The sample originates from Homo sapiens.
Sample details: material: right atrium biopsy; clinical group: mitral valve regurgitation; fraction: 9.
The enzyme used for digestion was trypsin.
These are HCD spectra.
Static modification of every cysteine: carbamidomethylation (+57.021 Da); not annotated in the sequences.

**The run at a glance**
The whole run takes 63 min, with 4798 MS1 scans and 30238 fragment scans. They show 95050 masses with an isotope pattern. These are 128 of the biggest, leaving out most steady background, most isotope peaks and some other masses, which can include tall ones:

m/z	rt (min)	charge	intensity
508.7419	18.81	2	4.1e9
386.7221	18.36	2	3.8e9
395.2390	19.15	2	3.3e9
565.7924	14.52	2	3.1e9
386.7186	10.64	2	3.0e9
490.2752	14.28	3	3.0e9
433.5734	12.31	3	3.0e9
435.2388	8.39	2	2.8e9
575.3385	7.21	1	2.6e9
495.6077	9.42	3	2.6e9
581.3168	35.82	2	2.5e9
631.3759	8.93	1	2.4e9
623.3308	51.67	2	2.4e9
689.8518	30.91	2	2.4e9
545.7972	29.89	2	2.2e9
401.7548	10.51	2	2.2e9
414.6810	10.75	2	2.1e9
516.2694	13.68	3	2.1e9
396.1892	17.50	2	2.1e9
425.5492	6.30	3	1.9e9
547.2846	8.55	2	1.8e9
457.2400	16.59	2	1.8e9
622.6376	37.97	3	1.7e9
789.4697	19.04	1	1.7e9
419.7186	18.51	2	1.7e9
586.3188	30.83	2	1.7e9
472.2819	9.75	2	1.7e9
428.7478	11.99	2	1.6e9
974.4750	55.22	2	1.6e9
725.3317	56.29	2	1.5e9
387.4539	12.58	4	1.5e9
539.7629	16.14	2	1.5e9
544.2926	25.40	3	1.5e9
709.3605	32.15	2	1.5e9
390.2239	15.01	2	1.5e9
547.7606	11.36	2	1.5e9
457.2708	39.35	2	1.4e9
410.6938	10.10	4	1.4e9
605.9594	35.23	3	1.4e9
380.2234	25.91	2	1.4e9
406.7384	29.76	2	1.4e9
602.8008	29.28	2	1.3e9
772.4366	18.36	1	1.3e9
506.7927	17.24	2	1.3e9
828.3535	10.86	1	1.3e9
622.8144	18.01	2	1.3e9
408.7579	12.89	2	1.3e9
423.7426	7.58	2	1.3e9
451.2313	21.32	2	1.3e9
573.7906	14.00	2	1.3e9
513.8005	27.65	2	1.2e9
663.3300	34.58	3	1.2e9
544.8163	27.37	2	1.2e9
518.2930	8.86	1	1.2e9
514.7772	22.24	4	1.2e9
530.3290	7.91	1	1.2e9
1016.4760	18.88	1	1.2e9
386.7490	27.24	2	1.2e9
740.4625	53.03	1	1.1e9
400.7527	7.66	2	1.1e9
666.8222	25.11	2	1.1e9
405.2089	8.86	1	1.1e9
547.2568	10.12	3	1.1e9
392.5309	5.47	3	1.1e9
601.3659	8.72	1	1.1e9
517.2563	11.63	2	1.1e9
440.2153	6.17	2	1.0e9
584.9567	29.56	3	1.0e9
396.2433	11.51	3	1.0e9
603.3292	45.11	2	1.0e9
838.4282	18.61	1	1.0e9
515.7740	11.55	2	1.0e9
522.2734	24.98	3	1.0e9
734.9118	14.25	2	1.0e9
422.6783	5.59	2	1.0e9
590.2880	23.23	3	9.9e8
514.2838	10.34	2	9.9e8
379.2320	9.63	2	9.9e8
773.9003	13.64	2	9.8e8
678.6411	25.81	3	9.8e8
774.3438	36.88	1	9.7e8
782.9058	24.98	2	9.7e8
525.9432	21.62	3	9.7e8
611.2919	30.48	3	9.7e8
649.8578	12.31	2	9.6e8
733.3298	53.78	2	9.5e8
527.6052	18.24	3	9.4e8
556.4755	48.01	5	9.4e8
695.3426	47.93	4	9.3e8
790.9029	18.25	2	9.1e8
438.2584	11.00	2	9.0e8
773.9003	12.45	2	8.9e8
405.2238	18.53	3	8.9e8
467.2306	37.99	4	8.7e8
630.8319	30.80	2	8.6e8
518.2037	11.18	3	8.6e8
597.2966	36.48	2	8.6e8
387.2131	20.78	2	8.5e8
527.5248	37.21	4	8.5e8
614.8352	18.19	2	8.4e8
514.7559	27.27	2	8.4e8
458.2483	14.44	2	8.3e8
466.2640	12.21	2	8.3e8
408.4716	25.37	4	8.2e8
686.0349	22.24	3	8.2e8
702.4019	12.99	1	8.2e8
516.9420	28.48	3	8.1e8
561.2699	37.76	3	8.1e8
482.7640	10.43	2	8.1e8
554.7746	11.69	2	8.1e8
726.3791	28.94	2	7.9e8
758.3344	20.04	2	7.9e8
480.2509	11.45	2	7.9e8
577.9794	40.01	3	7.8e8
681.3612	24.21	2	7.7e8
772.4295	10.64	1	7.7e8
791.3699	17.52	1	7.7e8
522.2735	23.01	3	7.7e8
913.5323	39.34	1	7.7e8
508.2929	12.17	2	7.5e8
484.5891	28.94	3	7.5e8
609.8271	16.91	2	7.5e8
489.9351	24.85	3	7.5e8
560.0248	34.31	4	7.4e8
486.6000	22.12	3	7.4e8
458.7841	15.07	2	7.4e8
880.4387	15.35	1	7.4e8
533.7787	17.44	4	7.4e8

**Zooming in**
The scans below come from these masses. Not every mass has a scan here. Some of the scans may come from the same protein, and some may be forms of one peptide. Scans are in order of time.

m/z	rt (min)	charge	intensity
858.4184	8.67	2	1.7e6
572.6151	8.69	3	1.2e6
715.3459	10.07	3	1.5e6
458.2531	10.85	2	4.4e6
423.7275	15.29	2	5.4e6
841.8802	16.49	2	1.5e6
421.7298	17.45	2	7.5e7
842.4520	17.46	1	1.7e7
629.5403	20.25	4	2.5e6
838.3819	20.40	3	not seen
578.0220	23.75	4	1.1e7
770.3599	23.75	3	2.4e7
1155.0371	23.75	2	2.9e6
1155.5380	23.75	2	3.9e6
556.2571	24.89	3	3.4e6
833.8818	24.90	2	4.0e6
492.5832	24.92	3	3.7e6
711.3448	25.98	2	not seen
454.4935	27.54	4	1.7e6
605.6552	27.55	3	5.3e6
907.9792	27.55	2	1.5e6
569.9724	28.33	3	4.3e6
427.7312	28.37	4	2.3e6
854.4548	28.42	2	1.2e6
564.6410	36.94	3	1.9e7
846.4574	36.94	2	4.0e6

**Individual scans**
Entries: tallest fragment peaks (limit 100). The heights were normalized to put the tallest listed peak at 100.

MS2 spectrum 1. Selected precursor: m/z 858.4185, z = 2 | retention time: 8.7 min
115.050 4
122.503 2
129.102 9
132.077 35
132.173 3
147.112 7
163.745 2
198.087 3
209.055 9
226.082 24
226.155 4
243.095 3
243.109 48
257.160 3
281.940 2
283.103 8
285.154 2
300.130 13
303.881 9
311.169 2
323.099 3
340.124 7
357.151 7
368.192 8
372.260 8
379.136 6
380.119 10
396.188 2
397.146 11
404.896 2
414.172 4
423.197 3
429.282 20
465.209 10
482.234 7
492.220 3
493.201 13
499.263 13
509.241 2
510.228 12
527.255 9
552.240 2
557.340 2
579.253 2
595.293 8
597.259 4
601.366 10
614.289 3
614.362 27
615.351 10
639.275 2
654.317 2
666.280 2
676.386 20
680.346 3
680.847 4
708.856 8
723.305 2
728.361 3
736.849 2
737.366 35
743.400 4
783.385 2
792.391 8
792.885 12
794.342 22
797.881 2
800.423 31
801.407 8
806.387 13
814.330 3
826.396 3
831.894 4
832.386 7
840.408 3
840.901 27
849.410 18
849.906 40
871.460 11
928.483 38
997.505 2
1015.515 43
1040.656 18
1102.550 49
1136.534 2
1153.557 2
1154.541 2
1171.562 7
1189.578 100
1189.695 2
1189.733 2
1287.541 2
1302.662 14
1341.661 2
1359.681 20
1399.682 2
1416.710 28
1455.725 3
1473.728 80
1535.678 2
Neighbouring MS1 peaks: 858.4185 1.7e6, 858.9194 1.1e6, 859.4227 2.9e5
Labelled peaks:
1189.58 → y13
1473.73 → y17
1102.55 → y12
243.11 → b2
1015.52 → y11
849.91 → precursor-NH3²⁺
928.48 → y10
737.37 → y17²⁺
800.42 → y8
1416.71 → y16
614.36 → y6
226.08 → b2-NH3
1359.68 → y15
429.28 → y4
849.41 → precursor-H2O²⁺
1302.66 → y14
300.13 → b3
499.26 → a6
510.23 → b6-NH3
792.89 → y18-NH3²⁺
397.15 → b5-NH3
871.46 → y9
527.26 → b6
129.10 → y1-H2O
708.86 → y16²⁺
283.10 → b3-NH3
595.29 → y13²⁺
372.26 → y3
792.39 → y18-H2O²⁺
357.15 → b4
1171.56 → y13-H2O
147.11 → y1
340.12 → b4-NH3
680.85 → y15²⁺ isotope
414.17 → b5
597.26 → b7-NH3
743.40 → y7
226.16 → int(PK)
115.05 → int(GG)
1455.73 → y17-H2O
680.35 → y15²⁺
728.36 → y17-H2O²⁺
614.29 → b7
1399.68 → y16-NH3
1341.66 → y15-H2O
997.51 → y11-H2O
285.15 → int(GGGL)
509.24 → b6-H2O
557.34 → y5
Peptide call: NQGGGLSSSGAGEGQGPKK
ID confidence: high

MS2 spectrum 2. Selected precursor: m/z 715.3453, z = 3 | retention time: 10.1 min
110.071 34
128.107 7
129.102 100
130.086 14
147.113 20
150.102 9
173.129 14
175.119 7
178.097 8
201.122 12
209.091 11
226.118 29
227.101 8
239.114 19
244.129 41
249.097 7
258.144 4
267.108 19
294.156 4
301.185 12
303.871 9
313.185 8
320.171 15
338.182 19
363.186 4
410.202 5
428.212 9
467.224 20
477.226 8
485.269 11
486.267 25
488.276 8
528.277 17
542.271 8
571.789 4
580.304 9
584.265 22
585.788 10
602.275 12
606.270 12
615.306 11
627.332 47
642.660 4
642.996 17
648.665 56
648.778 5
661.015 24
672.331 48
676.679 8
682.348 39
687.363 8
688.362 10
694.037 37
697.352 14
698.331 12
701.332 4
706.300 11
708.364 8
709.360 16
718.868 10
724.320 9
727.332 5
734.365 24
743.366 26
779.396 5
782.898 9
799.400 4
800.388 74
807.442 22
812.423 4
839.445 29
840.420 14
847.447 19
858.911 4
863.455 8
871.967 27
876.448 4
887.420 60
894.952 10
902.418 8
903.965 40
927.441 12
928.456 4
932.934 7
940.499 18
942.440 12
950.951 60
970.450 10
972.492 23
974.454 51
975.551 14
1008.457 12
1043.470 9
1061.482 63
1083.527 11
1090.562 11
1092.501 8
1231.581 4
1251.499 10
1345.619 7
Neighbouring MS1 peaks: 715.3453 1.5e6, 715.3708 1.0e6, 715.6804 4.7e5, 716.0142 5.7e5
Labelled peaks:
129.10 → y1-H2O
800.39 → y9
1061.48 → y12
887.42 → y10
974.45 → y11
672.33 → y7
244.13 → b2
226.12 → b2-H2O
743.37 → y8
486.27 → y5
147.11 → y1
130.09 → y1-NH3
1008.46 → y22²⁺
301.19 → y3
1083.53 → b11
615.31 → y6
970.45 → b10
585.79 → b12²⁺
428.21 → b4
1043.47 → y12-H2O
227.10 → b2-NH3
477.23 → b10-NH3²⁺
542.27 → b11²⁺
902.42 → y20²⁺
313.19 → a3
1345.62 → y16
410.20 → b4-H2O
1231.58 → y14
258.14 → int(GLS)
363.19 → y8-H2O²⁺
799.40 → b7
858.91 → y19²⁺
701.33 → b15²⁺
Peptide call: KDPSKN[Deamidated]QGGGLSSSGAGEGQGPK
ID confidence: medium
Next best: KDPSKNQ[Deamidated]GGGLSSSGAGEGQGPK (very low)
The fragments leave the site open.

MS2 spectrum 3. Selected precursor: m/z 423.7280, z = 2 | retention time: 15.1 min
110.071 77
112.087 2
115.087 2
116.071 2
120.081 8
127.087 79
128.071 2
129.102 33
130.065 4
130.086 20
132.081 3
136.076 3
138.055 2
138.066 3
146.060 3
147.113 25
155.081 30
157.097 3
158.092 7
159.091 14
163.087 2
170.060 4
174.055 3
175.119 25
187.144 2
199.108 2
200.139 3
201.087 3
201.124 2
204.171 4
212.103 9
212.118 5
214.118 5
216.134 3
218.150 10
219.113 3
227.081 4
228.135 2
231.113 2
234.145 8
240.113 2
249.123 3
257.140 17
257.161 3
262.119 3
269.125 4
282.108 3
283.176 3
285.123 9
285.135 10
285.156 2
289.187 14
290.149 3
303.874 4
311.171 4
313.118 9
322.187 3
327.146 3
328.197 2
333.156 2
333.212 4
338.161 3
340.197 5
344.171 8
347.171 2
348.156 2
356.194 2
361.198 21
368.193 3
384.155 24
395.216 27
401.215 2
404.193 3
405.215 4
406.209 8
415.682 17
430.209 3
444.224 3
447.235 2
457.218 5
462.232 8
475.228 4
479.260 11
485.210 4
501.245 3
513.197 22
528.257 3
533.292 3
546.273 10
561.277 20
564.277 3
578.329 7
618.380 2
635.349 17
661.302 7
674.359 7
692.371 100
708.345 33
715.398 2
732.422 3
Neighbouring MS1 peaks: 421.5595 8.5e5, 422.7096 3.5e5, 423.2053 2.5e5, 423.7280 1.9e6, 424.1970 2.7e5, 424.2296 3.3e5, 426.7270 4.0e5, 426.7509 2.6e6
Labelled peaks:
692.37 → y7
127.09 → a2
129.10 → y1-H2O
155.08 → b2
395.22 → y8²⁺
147.11 → y1
130.09 → y1-NH3
635.35 → y6
289.19 → y3
159.09 → immonium W
479.26 → y4
218.15 → y2
212.10 → b3
462.23 → y4-NH3
578.33 → y5
340.20 → a5
214.12 → int(GGV)
269.13 → b4
311.17 → int(PGGV)
368.19 → b5
200.14 → y2-H2O
404.19 → int(GGVW[Trp->Kynurenin])
157.10 → int(GV)
290.15 → int(VW[Trp->Kynurenin])
501.25 → int(PGGVW[Trp->Kynurenin])
262.12 → int(W[Trp->Kynurenin]A)
333.16 → int(W[Trp->Kynurenin]AA)
201.12 → y2-NH3
347.17 → int(GVW[Trp->Kynurenin])
Peptide call: GPGGVW[Trp->Kynurenin]AAK
ID confidence: fairly high

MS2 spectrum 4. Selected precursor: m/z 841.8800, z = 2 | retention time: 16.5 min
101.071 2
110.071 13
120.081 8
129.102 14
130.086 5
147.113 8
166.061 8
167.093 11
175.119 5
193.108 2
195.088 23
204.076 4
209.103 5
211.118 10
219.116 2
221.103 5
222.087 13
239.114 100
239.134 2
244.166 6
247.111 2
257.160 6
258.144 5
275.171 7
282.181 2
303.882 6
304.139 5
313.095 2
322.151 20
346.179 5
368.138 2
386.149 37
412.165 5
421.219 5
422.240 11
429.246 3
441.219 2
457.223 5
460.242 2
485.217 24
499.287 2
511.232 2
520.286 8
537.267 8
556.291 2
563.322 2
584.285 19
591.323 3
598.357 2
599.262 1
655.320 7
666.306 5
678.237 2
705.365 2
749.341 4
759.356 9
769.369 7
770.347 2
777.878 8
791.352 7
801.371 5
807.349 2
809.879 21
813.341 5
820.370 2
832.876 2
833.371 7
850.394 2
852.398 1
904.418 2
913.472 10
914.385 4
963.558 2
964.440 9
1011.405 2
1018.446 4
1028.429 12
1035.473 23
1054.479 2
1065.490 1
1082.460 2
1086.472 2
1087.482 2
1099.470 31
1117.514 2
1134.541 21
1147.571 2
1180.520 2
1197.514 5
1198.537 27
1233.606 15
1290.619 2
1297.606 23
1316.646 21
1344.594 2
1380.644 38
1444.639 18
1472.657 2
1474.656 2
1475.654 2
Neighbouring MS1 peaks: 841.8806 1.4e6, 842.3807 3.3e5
Labelled peaks:
239.11 → b2
1380.64 → y12-CH4SO
386.15 → b3
1099.47 → y9
1198.54 → y10
485.22 → b4
1035.47 → y9-CH4SO
1297.61 → y11
1134.54 → y10-CH4SO
809.88 → precursor-CH4SO²⁺
322.15 → b3-CH4SO
584.29 → b5
1444.64 → y12
1233.61 → y11-CH4SO
129.10 → y1-H2O
110.07 → immonium H
1028.43 → y8
422.24 → y3
211.12 → a2
759.36 → y13-CH4SO²⁺
964.44 → y8-CH4SO
537.27 → y4
147.11 → y1
120.08 → immonium F
520.29 → b5-CH4SO
275.17 → y2
655.32 → b6
769.37 → b7
833.37 → precursor-NH3²⁺
791.35 → y13²⁺
257.16 → y2-H2O
457.22 → a4
221.10 → b2-H2O
258.14 → y2-NH3
813.34 → y6
666.31 → y5
421.22 → b4-CH4SO
1197.51 → b11-CH4SO
130.09 → y1-NH3
346.18 → int(M[Oxidation]VV)
914.39 → y7
749.34 → y6-CH4SO
591.32 → b6-CH4SO
247.11 → int(M[Oxidation]V)
219.12 → int(M[Oxidation]V-CO)
368.14 → b3-H2O
1344.59 → b12-CH4SO
850.39 → y7-CH4SO
832.88 → precursor-H2O²⁺
101.07 → immonium Q
705.37 → b7-CH4SO
556.29 → a5
1011.41 → y8-NH3
1180.52 → y10-H2O
852.40 → b8-H2O
Peptide call: THM[Oxidation]VVANTM[Oxidation]EDFQK
ID confidence: high

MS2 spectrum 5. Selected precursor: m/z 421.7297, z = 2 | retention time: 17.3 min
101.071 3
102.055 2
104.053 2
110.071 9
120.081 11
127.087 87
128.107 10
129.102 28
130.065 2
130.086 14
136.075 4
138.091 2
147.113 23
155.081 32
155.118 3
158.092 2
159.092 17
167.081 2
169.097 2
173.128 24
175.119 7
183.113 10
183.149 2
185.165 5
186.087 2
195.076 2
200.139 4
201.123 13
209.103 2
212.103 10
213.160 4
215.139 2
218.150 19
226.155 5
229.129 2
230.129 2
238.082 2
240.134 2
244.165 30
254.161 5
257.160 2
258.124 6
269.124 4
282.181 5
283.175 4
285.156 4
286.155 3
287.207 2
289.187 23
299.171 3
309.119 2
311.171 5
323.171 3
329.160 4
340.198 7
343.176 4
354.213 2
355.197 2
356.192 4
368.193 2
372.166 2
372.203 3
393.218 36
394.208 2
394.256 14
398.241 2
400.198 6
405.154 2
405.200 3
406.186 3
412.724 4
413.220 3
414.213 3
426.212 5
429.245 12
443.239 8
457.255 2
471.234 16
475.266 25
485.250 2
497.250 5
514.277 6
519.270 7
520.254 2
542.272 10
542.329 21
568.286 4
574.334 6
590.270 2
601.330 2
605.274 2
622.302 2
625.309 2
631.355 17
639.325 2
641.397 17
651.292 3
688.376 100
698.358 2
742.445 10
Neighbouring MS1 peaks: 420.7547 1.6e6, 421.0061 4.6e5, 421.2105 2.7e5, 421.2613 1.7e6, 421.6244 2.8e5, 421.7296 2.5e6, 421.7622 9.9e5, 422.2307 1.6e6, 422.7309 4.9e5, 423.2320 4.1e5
Relative to scan 3, the neutral mass is about 4.00 Da lighter. The peaks in common include scan 3's b2, b3, b4, b5, y1, y2 and y3. Shifted by that mass, divided by the ion's charge: that scan's y4 to 475.27, y5 to 574.33, y6 to 631.36, y7 to 688.38, y8²⁺ to 393.22.
Labelled peaks:
688.38 → y7
127.09 → a2
393.22 → y8²⁺
155.08 → b2
129.10 → y1-H2O
475.27 → y4
147.11 → y1
289.19 → y3
218.15 → y2
159.09 → immonium W
631.36 → y6
130.09 → y1-NH3
201.12 → y2-NH3
212.10 → b3
340.20 → a5
400.20 → int(GGVW)
574.33 → y5
258.12 → int(WA)
311.17 → int(PGGV)
497.25 → int(PGGVW)
568.29 → int(PGGVWA)
200.14 → y2-H2O
269.12 → b4
329.16 → int(WAA)
412.72 → precursor-H2O²⁺
343.18 → int(GVW)
414.21 → int(GVWA)
413.22 → precursor-NH3²⁺
286.16 → int(VW)
368.19 → b5
230.13 → int(WA-CO)
625.31 → b7
457.26 → y4-H2O
Peptide call: GPGGVWAAK
ID confidence: high
Probably mixed in: VTVLGQPK (2+, m/z 421.26): y2 244.17, y4 429.25, y5 542.33, y6 641.40, y7 742.45

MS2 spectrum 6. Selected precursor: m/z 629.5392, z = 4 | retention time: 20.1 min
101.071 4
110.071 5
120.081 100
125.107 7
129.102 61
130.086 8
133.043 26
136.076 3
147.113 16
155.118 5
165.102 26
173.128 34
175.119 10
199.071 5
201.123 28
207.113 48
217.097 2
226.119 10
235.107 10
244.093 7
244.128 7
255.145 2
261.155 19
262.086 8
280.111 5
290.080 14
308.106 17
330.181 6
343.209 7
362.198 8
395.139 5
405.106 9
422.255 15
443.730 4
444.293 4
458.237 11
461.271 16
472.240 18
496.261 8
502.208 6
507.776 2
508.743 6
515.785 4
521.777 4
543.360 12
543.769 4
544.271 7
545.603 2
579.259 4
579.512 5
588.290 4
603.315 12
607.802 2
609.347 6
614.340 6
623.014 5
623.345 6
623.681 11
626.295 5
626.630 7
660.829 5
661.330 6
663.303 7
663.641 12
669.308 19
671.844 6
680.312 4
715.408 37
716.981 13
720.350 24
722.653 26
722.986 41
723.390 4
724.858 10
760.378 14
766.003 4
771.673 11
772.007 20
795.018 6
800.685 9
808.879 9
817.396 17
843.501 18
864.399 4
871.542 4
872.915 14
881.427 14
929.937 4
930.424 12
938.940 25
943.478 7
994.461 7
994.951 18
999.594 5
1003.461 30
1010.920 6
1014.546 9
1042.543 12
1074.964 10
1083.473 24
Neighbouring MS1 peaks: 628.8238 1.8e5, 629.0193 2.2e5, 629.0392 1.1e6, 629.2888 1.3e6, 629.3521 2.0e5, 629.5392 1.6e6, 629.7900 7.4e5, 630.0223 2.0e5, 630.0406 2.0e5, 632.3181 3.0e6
Labelled peaks:
120.08 → immonium F
129.10 → y1-H2O
207.11 → int(SF-CO)
722.99 → y19³⁺ isotope
173.13 → a2
1003.46 → y18²⁺
201.12 → b2
133.04 → immonium C(cam)
722.65 → y19³⁺
938.94 → y17²⁺
1083.47 → y19²⁺
720.35 → y7
772.01 → y20³⁺ isotope
669.31 → y18³⁺
261.16 → y2
994.95 → y18-NH3²⁺
308.11 → int(FC)
817.40 → y15²⁺
147.11 → y1
461.27 → y4
872.92 → y16-NH3²⁺
290.08 → int(CE)
881.43 → y16²⁺
760.38 → y14²⁺
930.42 → y17-NH3²⁺
603.32 → y11²⁺
771.67 → y20³⁺
724.86 → y13²⁺
1074.96 → y19-NH3²⁺
235.11 → int(SF)
405.11 → int(CED)
800.69 → y21³⁺
808.88 → y15-NH3²⁺
130.09 → y1-NH3
262.09 → int(CE-CO)
244.13 → y2-NH3
626.63 → y17³⁺ isotope
994.46 → y18-H2O²⁺
244.09 → int(DQ)
330.18 → b3-H2O
661.33 → y12²⁺ isotope
626.30 → y17³⁺
280.11 → int(FC-CO)
660.83 → y12²⁺
395.14 → int(SFC)
929.94 → y17-H2O²⁺
101.07 → immonium Q
217.10 → int(SF-H2O)
Peptide call: LSFCEDQNAQDRNSKGSDSLNK isolated at M+2
ID confidence: high

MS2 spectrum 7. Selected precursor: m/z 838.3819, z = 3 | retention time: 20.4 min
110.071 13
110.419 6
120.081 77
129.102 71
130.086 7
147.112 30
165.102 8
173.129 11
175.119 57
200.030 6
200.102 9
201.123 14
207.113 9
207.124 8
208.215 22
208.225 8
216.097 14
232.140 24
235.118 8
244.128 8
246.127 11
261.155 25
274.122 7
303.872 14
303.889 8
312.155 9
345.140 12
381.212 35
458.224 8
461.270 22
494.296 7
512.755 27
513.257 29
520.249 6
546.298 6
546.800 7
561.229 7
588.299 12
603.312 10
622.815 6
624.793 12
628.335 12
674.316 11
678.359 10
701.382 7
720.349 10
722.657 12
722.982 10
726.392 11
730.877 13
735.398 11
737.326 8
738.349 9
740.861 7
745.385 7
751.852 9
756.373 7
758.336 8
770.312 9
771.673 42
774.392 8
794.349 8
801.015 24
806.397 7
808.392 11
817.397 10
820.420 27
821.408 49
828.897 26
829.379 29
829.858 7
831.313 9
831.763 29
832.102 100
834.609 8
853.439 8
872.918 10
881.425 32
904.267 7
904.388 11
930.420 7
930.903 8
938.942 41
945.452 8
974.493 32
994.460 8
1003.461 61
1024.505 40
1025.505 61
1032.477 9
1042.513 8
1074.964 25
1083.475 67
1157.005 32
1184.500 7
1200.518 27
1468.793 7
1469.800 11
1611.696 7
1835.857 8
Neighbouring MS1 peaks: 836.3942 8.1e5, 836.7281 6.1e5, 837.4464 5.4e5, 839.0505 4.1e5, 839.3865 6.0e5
Labelled peaks:
120.08 → immonium F
129.10 → y1-H2O
1083.48 → y19²⁺
1003.46 → y18²⁺
771.67 → y20³⁺
938.94 → y17²⁺
1157.01 → y20²⁺
881.43 → y16²⁺
147.11 → y1
1200.52 → y21²⁺
261.16 → y2
1074.96 → y19-NH3²⁺
461.27 → y4
201.12 → b2
722.66 → y19³⁺
173.13 → a2
808.39 → y15-H2O²⁺
817.40 → y15²⁺
720.35 → y7
603.31 → y11²⁺
872.92 → y16-NH3²⁺
244.13 → y2-NH3
994.46 → y18-H2O²⁺
930.42 → y17-NH3²⁺
130.09 → y1-NH3
Peptide call: LSFCEDQNAQDRNSKGSDSLNK
ID confidence: high

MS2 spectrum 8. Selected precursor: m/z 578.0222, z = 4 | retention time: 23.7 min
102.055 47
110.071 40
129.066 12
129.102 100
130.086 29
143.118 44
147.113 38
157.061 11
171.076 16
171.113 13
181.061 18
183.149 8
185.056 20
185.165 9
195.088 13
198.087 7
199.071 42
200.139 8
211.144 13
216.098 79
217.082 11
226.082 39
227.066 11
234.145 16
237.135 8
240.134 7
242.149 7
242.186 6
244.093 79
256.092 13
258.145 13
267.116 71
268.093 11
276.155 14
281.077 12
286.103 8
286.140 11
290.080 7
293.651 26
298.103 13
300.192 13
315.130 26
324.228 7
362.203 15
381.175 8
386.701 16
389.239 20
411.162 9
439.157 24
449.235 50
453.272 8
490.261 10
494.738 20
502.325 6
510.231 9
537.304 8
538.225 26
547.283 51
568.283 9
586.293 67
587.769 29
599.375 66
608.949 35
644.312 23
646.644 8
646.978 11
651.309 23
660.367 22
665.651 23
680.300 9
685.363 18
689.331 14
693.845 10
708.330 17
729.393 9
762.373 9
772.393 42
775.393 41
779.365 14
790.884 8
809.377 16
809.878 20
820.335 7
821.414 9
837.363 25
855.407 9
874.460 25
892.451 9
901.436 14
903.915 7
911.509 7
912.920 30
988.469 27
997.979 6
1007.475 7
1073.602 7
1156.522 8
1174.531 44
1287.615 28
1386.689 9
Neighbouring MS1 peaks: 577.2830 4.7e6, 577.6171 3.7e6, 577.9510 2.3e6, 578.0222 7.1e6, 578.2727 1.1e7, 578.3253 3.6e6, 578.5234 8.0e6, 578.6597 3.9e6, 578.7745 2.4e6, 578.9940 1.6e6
Labelled peaks:
129.10 → y1-H2O
216.10 → a2
244.09 → b2
586.29 → y6
449.24 → y5
102.06 → immonium E
143.12 → int(GI-CO)
1174.53 → y12
772.39 → y8
199.07 → int(ES-H2O)
110.07 → immonium H
226.08 → b2-H2O
147.11 → y1
608.95 → y18³⁺
912.92 → y18²⁺
587.77 → y12²⁺
130.09 → y1-NH3
1287.62 → y13
988.47 → y10
293.65 → y6²⁺
315.13 → b3
439.16 → int(DEGH)
665.65 → y20³⁺
644.31 → y13²⁺
494.74 → y10²⁺
685.36 → y7
386.70 → y8²⁺
234.15 → y2
362.20 → y4
689.33 → y21³⁺
901.44 → y9
171.11 → int(GI)
298.10 → b3-NH3
195.09 → int(GH)
129.07 → int(AG)
286.14 → int(GID)
227.07 → b2-NH3
217.08 → int(ES)
646.98 → y19³⁺ isotope
693.85 → y14²⁺
762.37 → y15²⁺
855.41 → y17²⁺
1386.69 → y14
790.88 → y16²⁺
237.14 → int(HV)
1156.52 → y12-H2O
646.64 → y19³⁺
903.92 → y18-H2O²⁺
242.15 → int(AGI)
997.98 → y20²⁺
Peptide call: NEAGIDEGHVIGESESVHSGASK
ID confidence: high

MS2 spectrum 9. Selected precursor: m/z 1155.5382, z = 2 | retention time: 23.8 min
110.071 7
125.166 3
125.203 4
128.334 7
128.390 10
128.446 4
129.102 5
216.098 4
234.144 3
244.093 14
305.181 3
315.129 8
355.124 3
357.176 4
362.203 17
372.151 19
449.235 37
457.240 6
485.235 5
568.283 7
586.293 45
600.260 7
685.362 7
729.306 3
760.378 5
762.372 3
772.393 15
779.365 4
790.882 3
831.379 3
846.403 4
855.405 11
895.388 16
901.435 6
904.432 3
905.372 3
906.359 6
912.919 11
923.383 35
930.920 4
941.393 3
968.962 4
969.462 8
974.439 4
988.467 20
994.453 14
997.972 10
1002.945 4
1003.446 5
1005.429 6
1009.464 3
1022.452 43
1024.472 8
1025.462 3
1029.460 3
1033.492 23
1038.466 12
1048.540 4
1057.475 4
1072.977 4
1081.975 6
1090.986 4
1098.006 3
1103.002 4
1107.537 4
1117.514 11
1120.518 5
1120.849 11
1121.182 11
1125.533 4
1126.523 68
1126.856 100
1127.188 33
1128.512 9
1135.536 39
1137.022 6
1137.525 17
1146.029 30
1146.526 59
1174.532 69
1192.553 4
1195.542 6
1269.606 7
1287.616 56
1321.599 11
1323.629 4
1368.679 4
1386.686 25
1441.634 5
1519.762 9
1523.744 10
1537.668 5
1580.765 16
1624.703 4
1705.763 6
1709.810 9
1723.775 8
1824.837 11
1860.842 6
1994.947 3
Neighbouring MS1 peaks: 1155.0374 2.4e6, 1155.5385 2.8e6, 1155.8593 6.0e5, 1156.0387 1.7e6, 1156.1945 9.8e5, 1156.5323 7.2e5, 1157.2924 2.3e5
Labelled peaks:
1174.53 → y12
1146.53 → precursor-NH3²⁺
1287.62 → y13
586.29 → y6
1022.45 → b10
1135.54 → b11
449.24 → y5
923.38 → b9
1146.03 → precursor-H2O²⁺
1386.69 → y14
1033.49 → y21²⁺
988.47 → y10
372.15 → b4
362.20 → y4
1580.77 → y16
895.39 → a9
772.39 → y8
244.09 → b2
994.45 → a10
1038.47 → b21²⁺
1117.51 → y11
912.92 → y18²⁺
855.41 → y17²⁺
1824.84 → y18
1321.60 → b13
1523.74 → y15
997.97 → y20²⁺
1709.81 → y17
315.13 → b3
1723.78 → b17
969.46 → y19²⁺
600.26 → b6
685.36 → y7
110.07 → immonium H
1269.61 → y13-H2O
1705.76 → b17-H2O
906.36 → b9-NH3
1860.84 → b18
457.24 → a5
1005.43 → b10-NH3
901.44 → y9
1081.98 → b22²⁺
1003.45 → b20²⁺ isotope
485.24 → b5
1537.67 → b15
129.10 → y1-H2O
1192.55 → b12
930.92 → b18²⁺
846.40 → y17-H2O²⁺
357.18 → int(AGID)
1072.98 → b22-H2O²⁺
216.10 → a2
974.44 → b19²⁺
1002.95 → b20²⁺
1107.54 → a11
1624.70 → b16
1368.68 → y14-H2O
1098.01 → y22²⁺
790.88 → y16²⁺
355.12 → b4-NH3
762.37 → y15²⁺
234.14 → y2
905.37 → b9-H2O
1029.46 → b21-H2O²⁺
1994.95 → y20
729.31 → b7
305.18 → y3
Peptide call: NEAGIDEGHVIGESESVHSGASK isolated at M+1
ID confidence: high

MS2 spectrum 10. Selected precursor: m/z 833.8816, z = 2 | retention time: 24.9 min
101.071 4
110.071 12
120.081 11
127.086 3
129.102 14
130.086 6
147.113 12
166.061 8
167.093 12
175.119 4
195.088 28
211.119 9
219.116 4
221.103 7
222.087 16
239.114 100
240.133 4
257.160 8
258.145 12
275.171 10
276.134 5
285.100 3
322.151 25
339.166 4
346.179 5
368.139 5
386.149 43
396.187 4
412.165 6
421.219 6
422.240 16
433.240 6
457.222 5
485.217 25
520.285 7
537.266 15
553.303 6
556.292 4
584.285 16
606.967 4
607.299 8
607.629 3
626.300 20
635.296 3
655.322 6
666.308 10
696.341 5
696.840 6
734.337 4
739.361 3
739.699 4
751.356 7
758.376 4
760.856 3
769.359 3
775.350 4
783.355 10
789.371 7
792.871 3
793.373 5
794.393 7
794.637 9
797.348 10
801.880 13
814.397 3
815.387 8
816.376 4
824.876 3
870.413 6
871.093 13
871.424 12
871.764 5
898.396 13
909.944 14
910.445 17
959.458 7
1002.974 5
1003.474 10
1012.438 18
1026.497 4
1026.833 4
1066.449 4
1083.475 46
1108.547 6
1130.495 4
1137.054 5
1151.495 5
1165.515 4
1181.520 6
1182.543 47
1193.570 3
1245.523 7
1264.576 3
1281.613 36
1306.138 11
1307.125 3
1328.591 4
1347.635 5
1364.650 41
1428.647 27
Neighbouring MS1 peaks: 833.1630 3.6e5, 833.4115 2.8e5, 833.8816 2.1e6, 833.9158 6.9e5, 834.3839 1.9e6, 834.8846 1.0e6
Compared with scan 4, this peptide measures about 16.00 Da lighter. The peaks in common include scan 4's b5, b6, b7, y1, y2, y3, y4 and y5. Shifted by that mass: that scan's y6 to 797.35, y7 to 898.40, y8 to 1012.44, y9 to 1083.48, y10 to 1182.54.
Labelled peaks:
239.11 → b2
1182.54 → y10
1083.48 → y9
386.15 → b3
1364.65 → y12-CH4SO
1281.61 → y11
1428.65 → y12
485.22 → b4
322.15 → b3-CH4SO
1012.44 → y8
584.29 → b5
422.24 → y3
537.27 → y4
129.10 → y1-H2O
801.88 → precursor-CH4SO²⁺
898.40 → y7
147.11 → y1
258.15 → y2-NH3
110.07 → immonium H
120.08 → immonium F
783.36 → y13²⁺
275.17 → y2
666.31 → y5
797.35 → y6
211.12 → a2
257.16 → y2-H2O
751.36 → b7-H2O
1245.52 → b11
221.10 → b2-H2O
520.29 → b5-CH4SO
421.22 → b4-CH4SO
655.32 → b6
130.09 → y1-NH3
1181.52 → b11-CH4SO
870.41 → b8
276.13 → int(FQ)
346.18 → int(M[Oxidation]VV)
457.22 → a4
368.14 → b3-H2O
101.07 → immonium Q
1066.45 → y9-NH3
1165.52 → y10-NH3
556.29 → a5
1130.50 → b10
1328.59 → b12-CH4SO
824.88 → precursor-H2O²⁺
285.10 → int(HM[Oxidation])
1264.58 → y11-NH3
769.36 → b7
Peptide call: THM[Oxidation]VVANTMEDFQK
ID confidence: high

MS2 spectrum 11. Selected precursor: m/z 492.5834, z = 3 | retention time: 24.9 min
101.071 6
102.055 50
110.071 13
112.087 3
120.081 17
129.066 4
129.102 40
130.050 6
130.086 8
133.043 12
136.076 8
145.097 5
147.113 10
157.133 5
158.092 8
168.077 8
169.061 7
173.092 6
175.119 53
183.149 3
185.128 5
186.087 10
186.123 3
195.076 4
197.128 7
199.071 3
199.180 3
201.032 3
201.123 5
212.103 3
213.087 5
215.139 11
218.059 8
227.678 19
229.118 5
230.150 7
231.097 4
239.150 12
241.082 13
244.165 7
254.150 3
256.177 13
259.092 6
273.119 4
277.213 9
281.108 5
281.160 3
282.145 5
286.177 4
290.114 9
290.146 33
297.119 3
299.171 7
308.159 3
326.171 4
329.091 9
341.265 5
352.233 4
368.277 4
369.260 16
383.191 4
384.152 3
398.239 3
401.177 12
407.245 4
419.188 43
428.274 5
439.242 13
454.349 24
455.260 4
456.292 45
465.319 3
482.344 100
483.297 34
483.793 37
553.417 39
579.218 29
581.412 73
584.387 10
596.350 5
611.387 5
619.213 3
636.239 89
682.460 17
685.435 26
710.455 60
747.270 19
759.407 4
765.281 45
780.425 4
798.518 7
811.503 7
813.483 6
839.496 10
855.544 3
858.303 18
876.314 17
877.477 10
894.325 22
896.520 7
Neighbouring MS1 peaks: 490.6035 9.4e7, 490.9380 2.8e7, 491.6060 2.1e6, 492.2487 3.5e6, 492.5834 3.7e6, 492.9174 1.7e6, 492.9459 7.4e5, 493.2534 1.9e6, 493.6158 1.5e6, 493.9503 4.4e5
Labelled peaks:
482.34 → b4
636.24 → y5
581.41 → b5
710.46 → b6
175.12 → y1
102.06 → immonium E
765.28 → y6
419.19 → y3
553.42 → a5
290.15 → y2
579.22 → y4
454.35 → a4
894.33 → y7
747.27 → y6-H2O
876.31 → y7-H2O
682.46 → a6
120.08 → b2-NH3²⁺
369.26 → b3
241.08 → int(EE-H2O)
256.18 → b2
133.04 → immonium C(cam)
401.18 → y3-H2O
239.15 → b2-NH3
839.50 → b7
290.11 → y4²⁺
158.09 → y1-NH3
218.06 → int(GC)
896.52 → b8
811.50 → a7
259.09 → int(EE)
229.12 → int(VE)
201.12 → int(VE-CO)
341.27 → a3
281.11 → y4-H2O²⁺
273.12 → y2-NH3
352.23 → b3-NH3
231.10 → int(EE-CO)
619.21 → y5-NH3
112.09 → immonium R-NH3
465.32 → b4-NH3
Peptide call: VRLLVEEGCEDR isolated at M+1
ID confidence: high

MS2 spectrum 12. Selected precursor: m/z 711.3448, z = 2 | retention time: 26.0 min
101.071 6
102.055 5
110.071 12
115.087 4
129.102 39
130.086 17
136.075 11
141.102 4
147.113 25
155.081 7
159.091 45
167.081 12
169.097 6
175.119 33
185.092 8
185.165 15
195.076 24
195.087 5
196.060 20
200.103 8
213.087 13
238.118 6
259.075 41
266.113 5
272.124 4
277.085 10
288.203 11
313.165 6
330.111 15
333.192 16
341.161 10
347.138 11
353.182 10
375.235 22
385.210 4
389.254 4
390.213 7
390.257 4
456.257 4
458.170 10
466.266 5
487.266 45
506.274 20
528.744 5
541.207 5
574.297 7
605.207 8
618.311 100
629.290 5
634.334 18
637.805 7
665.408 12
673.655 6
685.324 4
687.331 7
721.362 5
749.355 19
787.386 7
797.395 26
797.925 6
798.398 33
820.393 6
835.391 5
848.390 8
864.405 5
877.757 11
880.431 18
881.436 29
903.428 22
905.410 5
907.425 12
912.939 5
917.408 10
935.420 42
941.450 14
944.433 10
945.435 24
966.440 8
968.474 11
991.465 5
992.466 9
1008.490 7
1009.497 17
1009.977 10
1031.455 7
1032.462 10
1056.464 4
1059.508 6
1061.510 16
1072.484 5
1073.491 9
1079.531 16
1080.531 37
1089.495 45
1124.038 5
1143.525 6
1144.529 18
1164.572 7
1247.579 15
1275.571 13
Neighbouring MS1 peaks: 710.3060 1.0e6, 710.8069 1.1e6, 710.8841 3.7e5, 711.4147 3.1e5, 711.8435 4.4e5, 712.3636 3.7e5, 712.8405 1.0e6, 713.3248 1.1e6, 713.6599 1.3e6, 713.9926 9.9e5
Labelled peaks:
618.31 → y10²⁺
487.27 → y4
1089.50 → b10
159.09 → immonium W
935.42 → b8
129.10 → y1-H2O
147.11 → y1
130.09 → y1-NH3
333.19 → y2
1247.58 → a11
1275.57 → b11
907.43 → a8
136.08 → immonium Y
341.16 → int(PGW)
917.41 → b8-H2O
848.39 → b7
574.30 → y5
390.21 → y3
820.39 → a7
629.29 → b11-H2O²⁺
456.26 → b4
685.32 → b6
Peptide call: ADLRDNYSPGWK
ID confidence: high

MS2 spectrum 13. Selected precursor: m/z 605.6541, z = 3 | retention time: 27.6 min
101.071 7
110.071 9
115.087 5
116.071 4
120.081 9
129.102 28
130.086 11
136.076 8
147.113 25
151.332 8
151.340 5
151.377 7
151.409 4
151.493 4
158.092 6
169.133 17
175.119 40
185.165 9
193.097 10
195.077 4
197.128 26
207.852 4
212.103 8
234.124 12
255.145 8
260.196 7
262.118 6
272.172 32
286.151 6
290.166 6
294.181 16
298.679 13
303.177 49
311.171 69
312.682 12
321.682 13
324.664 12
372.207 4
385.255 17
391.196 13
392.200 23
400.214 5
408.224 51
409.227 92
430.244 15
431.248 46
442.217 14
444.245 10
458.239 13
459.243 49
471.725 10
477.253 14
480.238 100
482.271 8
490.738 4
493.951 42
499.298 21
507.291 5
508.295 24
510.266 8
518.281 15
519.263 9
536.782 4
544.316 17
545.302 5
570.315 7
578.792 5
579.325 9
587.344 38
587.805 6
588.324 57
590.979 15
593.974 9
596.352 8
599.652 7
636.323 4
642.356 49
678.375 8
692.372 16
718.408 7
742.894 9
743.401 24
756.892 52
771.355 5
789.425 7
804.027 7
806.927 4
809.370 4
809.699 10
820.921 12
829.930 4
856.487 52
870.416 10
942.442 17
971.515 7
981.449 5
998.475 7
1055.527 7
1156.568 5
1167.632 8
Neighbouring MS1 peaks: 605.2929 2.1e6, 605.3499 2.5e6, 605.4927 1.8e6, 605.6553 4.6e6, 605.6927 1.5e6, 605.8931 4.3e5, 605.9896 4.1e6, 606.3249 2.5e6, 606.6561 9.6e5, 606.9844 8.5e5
Labelled peaks:
480.24 → b8²⁺
856.49 → y7
756.89 → b13²⁺
303.18 → y2
642.36 → y5
493.95 → y12³⁺
175.12 → y1
743.40 → y6
942.44 → b8-NH3
692.37 → b12²⁺
477.25 → y8-H2O²⁺
321.68 → y5²⁺
324.66 → b5²⁺
820.92 → b14²⁺
471.73 → b8-NH3²⁺
193.10 → a2
1167.63 → y10
136.08 → immonium Y
101.07 → immonium Q
789.43 → y13-NH3²⁺
1055.53 → b9-NH3
599.65 → precursor-H2O³⁺
971.52 → y8
158.09 → y1-NH3
286.15 → y2-NH3
1156.57 → b10-NH3
545.30 → y4
578.79 → b10-NH3²⁺
536.78 → b9²⁺
372.21 → y6²⁺
Peptide call: GYDRRPVDITPLEQR
ID confidence: high

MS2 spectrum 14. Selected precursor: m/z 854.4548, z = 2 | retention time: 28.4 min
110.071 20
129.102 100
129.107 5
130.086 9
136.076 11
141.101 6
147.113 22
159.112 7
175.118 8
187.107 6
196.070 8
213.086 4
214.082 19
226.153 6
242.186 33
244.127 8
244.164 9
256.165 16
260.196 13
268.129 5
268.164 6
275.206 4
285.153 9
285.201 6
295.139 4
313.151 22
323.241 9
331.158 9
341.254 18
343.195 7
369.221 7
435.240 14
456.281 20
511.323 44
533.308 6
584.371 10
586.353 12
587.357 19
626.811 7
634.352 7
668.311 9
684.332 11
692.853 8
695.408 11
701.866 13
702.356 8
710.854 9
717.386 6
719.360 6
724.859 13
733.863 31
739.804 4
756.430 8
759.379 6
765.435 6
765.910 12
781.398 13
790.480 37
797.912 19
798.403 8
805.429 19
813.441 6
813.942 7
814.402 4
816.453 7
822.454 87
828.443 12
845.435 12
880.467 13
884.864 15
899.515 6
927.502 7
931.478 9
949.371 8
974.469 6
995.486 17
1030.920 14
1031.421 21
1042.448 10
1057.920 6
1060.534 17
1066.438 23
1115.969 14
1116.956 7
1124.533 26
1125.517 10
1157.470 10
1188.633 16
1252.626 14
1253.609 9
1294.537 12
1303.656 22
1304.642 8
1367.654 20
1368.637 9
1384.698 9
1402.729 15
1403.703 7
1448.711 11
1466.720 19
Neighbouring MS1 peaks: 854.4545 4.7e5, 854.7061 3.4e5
Labelled peaks:
129.10 → y1-H2O
822.45 → precursor-CH4SO²⁺
242.19 → b2
733.86 → y12²⁺
1124.53 → y9
147.11 → y1
1303.66 → y11-CH4SO
1367.65 → y11
456.28 → b4
1466.72 → y12
797.91 → y13²⁺
341.25 → b3
1060.53 → y9-CH4SO
995.49 → y8
1188.63 → y10-CH4SO
1402.73 → y12-CH4SO
1252.63 → y10
781.40 → y6
260.20 → y2
701.87 → y12-CH4SO²⁺
880.47 → y7
724.86 → b12²⁺
828.44 → b7
765.91 → y13-CH4SO²⁺
695.41 → b6-H2O
684.33 → y11²⁺
1448.71 → b12
584.37 → b5
130.09 → y1-NH3
323.24 → b3-H2O
668.31 → b11²⁺
626.81 → y10²⁺
634.35 → y5
343.20 → int(KVD)
533.31 → y4
Peptide call: LKVDKEDVM[Oxidation]TCLIK
ID confidence: high

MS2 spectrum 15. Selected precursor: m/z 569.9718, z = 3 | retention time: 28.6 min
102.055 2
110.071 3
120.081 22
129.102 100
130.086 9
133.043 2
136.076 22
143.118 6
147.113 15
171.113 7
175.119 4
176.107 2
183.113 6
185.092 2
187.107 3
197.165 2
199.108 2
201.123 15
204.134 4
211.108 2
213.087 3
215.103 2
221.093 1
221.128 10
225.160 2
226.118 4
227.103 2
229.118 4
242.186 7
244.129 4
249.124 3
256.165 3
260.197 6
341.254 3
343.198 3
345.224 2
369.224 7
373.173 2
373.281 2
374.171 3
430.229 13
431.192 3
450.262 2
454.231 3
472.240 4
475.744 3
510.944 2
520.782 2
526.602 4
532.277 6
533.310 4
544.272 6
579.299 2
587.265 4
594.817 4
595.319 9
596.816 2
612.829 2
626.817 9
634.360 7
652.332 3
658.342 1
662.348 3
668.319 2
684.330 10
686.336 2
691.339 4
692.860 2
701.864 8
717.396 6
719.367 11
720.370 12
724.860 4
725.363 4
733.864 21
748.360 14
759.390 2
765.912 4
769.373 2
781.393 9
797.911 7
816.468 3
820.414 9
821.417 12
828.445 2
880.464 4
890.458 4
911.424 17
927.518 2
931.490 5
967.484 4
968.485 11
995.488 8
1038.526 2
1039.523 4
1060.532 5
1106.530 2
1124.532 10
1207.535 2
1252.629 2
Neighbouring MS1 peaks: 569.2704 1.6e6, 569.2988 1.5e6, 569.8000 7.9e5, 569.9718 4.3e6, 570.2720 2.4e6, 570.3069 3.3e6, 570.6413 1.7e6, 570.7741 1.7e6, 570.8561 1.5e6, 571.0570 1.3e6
The same neutral mass as scan 14, at another charge and at about the same time. The peaks in common include that scan's y7, y8, y9, y10, y10²⁺, y11²⁺, y12²⁺ and y13²⁺.
Labelled peaks:
129.10 → y1-H2O
733.86 → y12²⁺
147.11 → y1
1124.53 → y9
684.33 → y11²⁺
626.82 → y10²⁺
781.39 → y6
130.09 → y1-NH3
701.86 → y12-CH4SO²⁺
995.49 → y8
797.91 → y13²⁺
634.36 → y5
242.19 → b2
717.40 → y6-CH4SO
532.28 → y13³⁺
260.20 → y2
931.49 → y8-CH4SO
1060.53 → y9-CH4SO
472.24 → int(VDKE)
725.36 → b12²⁺ isotope
724.86 → b12²⁺
533.31 → y4
880.46 → y7
765.91 → y13-CH4SO²⁺
594.82 → y10-CH4SO²⁺
816.47 → y7-CH4SO
341.25 → b3
343.20 → int(KVD)
652.33 → y11-CH4SO²⁺
102.06 → immonium E
668.32 → b11²⁺
225.16 → b2-NH3
373.17 → int(DKE)
1106.53 → y9-H2O
373.28 → y3
828.45 → b7
1252.63 → y10
133.04 → immonium C(cam)
579.30 → b10-H2O²⁺
927.52 → b8
Peptide call: LKVDKEDVM[Oxidation]TCLIK
ID confidence: high

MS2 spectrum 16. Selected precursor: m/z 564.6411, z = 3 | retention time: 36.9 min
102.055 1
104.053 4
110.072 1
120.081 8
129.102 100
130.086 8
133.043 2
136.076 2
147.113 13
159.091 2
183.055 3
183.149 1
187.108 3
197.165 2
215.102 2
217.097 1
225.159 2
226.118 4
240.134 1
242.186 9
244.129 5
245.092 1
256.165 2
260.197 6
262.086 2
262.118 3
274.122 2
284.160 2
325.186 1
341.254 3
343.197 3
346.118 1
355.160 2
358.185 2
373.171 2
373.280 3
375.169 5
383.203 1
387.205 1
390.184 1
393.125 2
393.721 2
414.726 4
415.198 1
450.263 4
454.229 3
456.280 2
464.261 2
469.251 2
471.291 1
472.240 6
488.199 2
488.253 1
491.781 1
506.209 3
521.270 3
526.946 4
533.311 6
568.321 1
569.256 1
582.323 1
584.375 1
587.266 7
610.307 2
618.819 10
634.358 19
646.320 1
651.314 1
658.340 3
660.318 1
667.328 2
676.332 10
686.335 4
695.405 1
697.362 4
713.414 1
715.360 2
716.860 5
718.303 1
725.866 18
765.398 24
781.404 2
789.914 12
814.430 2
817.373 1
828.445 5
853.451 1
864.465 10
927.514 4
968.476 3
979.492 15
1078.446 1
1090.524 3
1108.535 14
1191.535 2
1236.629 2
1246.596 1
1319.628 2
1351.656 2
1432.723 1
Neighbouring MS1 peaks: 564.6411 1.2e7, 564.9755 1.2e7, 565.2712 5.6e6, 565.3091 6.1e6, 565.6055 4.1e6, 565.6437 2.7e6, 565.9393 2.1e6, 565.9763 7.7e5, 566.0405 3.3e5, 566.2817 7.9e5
Compared with scan 15, the neutral mass is about 15.99 Da lighter. Shared peaks include that scan's b3, b7, b8, y1, y2, y3, y4 and y5. Moved by the same mass, divided by the ion's charge: that scan's b11²⁺ to 660.32, b12²⁺ to 716.86, y6 to 765.40, y7 to 864.47, y8 to 979.49.
Labelled peaks:
129.10 → y1-H2O
765.40 → y6
634.36 → y5
725.87 → y12²⁺
979.49 → y8
1108.54 → y9
147.11 → y1
789.91 → y13²⁺
864.47 → y7
618.82 → y10²⁺
676.33 → y11²⁺
242.19 → b2
130.09 → y1-NH3
533.31 → y4
260.20 → y2
472.24 → int(VDKE)
375.17 → int(TCL)
828.45 → b7
244.13 → int(DK)
716.86 → b12²⁺
104.05 → immonium M
414.73 → b7²⁺
927.51 → b8
526.95 → y13³⁺
343.20 → int(KVD)
506.21 → int(MTCL)
521.27 → b9-NH3²⁺
373.28 → y3
187.11 → int(VD-CO)
341.25 → b3
1090.52 → y9-H2O
1236.63 → y10
225.16 → b2-NH3
373.17 → int(DKE)
488.20 → int(DKED)
133.04 → immonium C(cam)
1351.66 → y11
393.13 → int(MTC)
1319.63 → b11
262.09 → int(TC)
781.40 → y13-NH3²⁺
464.26 → b8²⁺
610.31 → y10-NH3²⁺
667.33 → y11-H2O²⁺
215.10 → int(VD)
456.28 → b4
274.12 → int(CL)
355.16 → int(DKE-H2O)
660.32 → b11²⁺
488.25 → int(TCLI)
651.31 → b11-H2O²⁺
1432.72 → b12
102.06 → immonium E
387.21 → int(CLI)
695.41 → b6-H2O
471.29 → int(KVDK)
713.41 → b6
383.20 → y6²⁺
584.38 → b5
Peptide call: LKVDKEDVMTCLIK
ID confidence: high

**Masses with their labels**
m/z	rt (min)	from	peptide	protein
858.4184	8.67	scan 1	NQGGGLSSSGAGEGQGPKK	EPRS1
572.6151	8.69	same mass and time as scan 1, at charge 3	NQGGGLSSSGAGEGQGPKK	EPRS1
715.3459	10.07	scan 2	KDPSKN[Deamidated]QGGGLSSSGAGEGQGPK (site uncertain)	EPRS1
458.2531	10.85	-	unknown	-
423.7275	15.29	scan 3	GPGGVW[Trp->Kynurenin]AAK	SAA4
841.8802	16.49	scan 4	THM[Oxidation]VVANTM[Oxidation]EDFQK	EPRS1
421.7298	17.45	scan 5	GPGGVWAAK	SAA4
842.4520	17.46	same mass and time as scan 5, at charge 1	GPGGVWAAK	SAA4
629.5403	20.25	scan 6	LSFCEDQNAQDRNSKGSDSLNK isolated at M+2	MAP4
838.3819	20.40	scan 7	LSFCEDQNAQDRNSKGSDSLNK	MAP4
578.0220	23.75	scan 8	NEAGIDEGHVIGESESVHSGASK	MAP4
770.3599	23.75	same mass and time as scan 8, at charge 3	NEAGIDEGHVIGESESVHSGASK	MAP4
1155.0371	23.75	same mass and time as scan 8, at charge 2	NEAGIDEGHVIGESESVHSGASK	MAP4
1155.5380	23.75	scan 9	NEAGIDEGHVIGESESVHSGASK isolated at M+1	MAP4
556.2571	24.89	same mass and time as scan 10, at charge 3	THM[Oxidation]VVANTMEDFQK	EPRS1
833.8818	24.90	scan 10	THM[Oxidation]VVANTMEDFQK	EPRS1
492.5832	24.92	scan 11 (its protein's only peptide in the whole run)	VRLLVEEGCEDR isolated at M+1	PTER (rests on one peptide)
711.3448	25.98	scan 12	ADLRDNYSPGWK	EPRS1
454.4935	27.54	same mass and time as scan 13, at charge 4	GYDRRPVDITPLEQR	CCDC90B
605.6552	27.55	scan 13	GYDRRPVDITPLEQR	CCDC90B
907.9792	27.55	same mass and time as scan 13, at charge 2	GYDRRPVDITPLEQR	CCDC90B
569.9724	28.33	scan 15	LKVDKEDVM[Oxidation]TCLIK	PANK4
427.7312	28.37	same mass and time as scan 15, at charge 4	LKVDKEDVM[Oxidation]TCLIK	PANK4
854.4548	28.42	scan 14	LKVDKEDVM[Oxidation]TCLIK	PANK4
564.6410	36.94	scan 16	LKVDKEDVMTCLIK	PANK4
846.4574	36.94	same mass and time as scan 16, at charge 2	LKVDKEDVMTCLIK	PANK4

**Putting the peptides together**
- Scans 1, 2, 4, 10 and 12: 4 peptides of Bifunctional glutamate/proline--tRNA ligase (EPRS1, P07814). These scans cover residues 987-1010, 1343-1354 and 1422-1435 of its 1512 residues.
- Scans 6, 7, 8 and 9: 2 peptides of Isoform 4 of Microtubule-associated protein 4 (MAP4, P27816-4). These scans cover residues 146-168 and 240-261 of its 872 residues.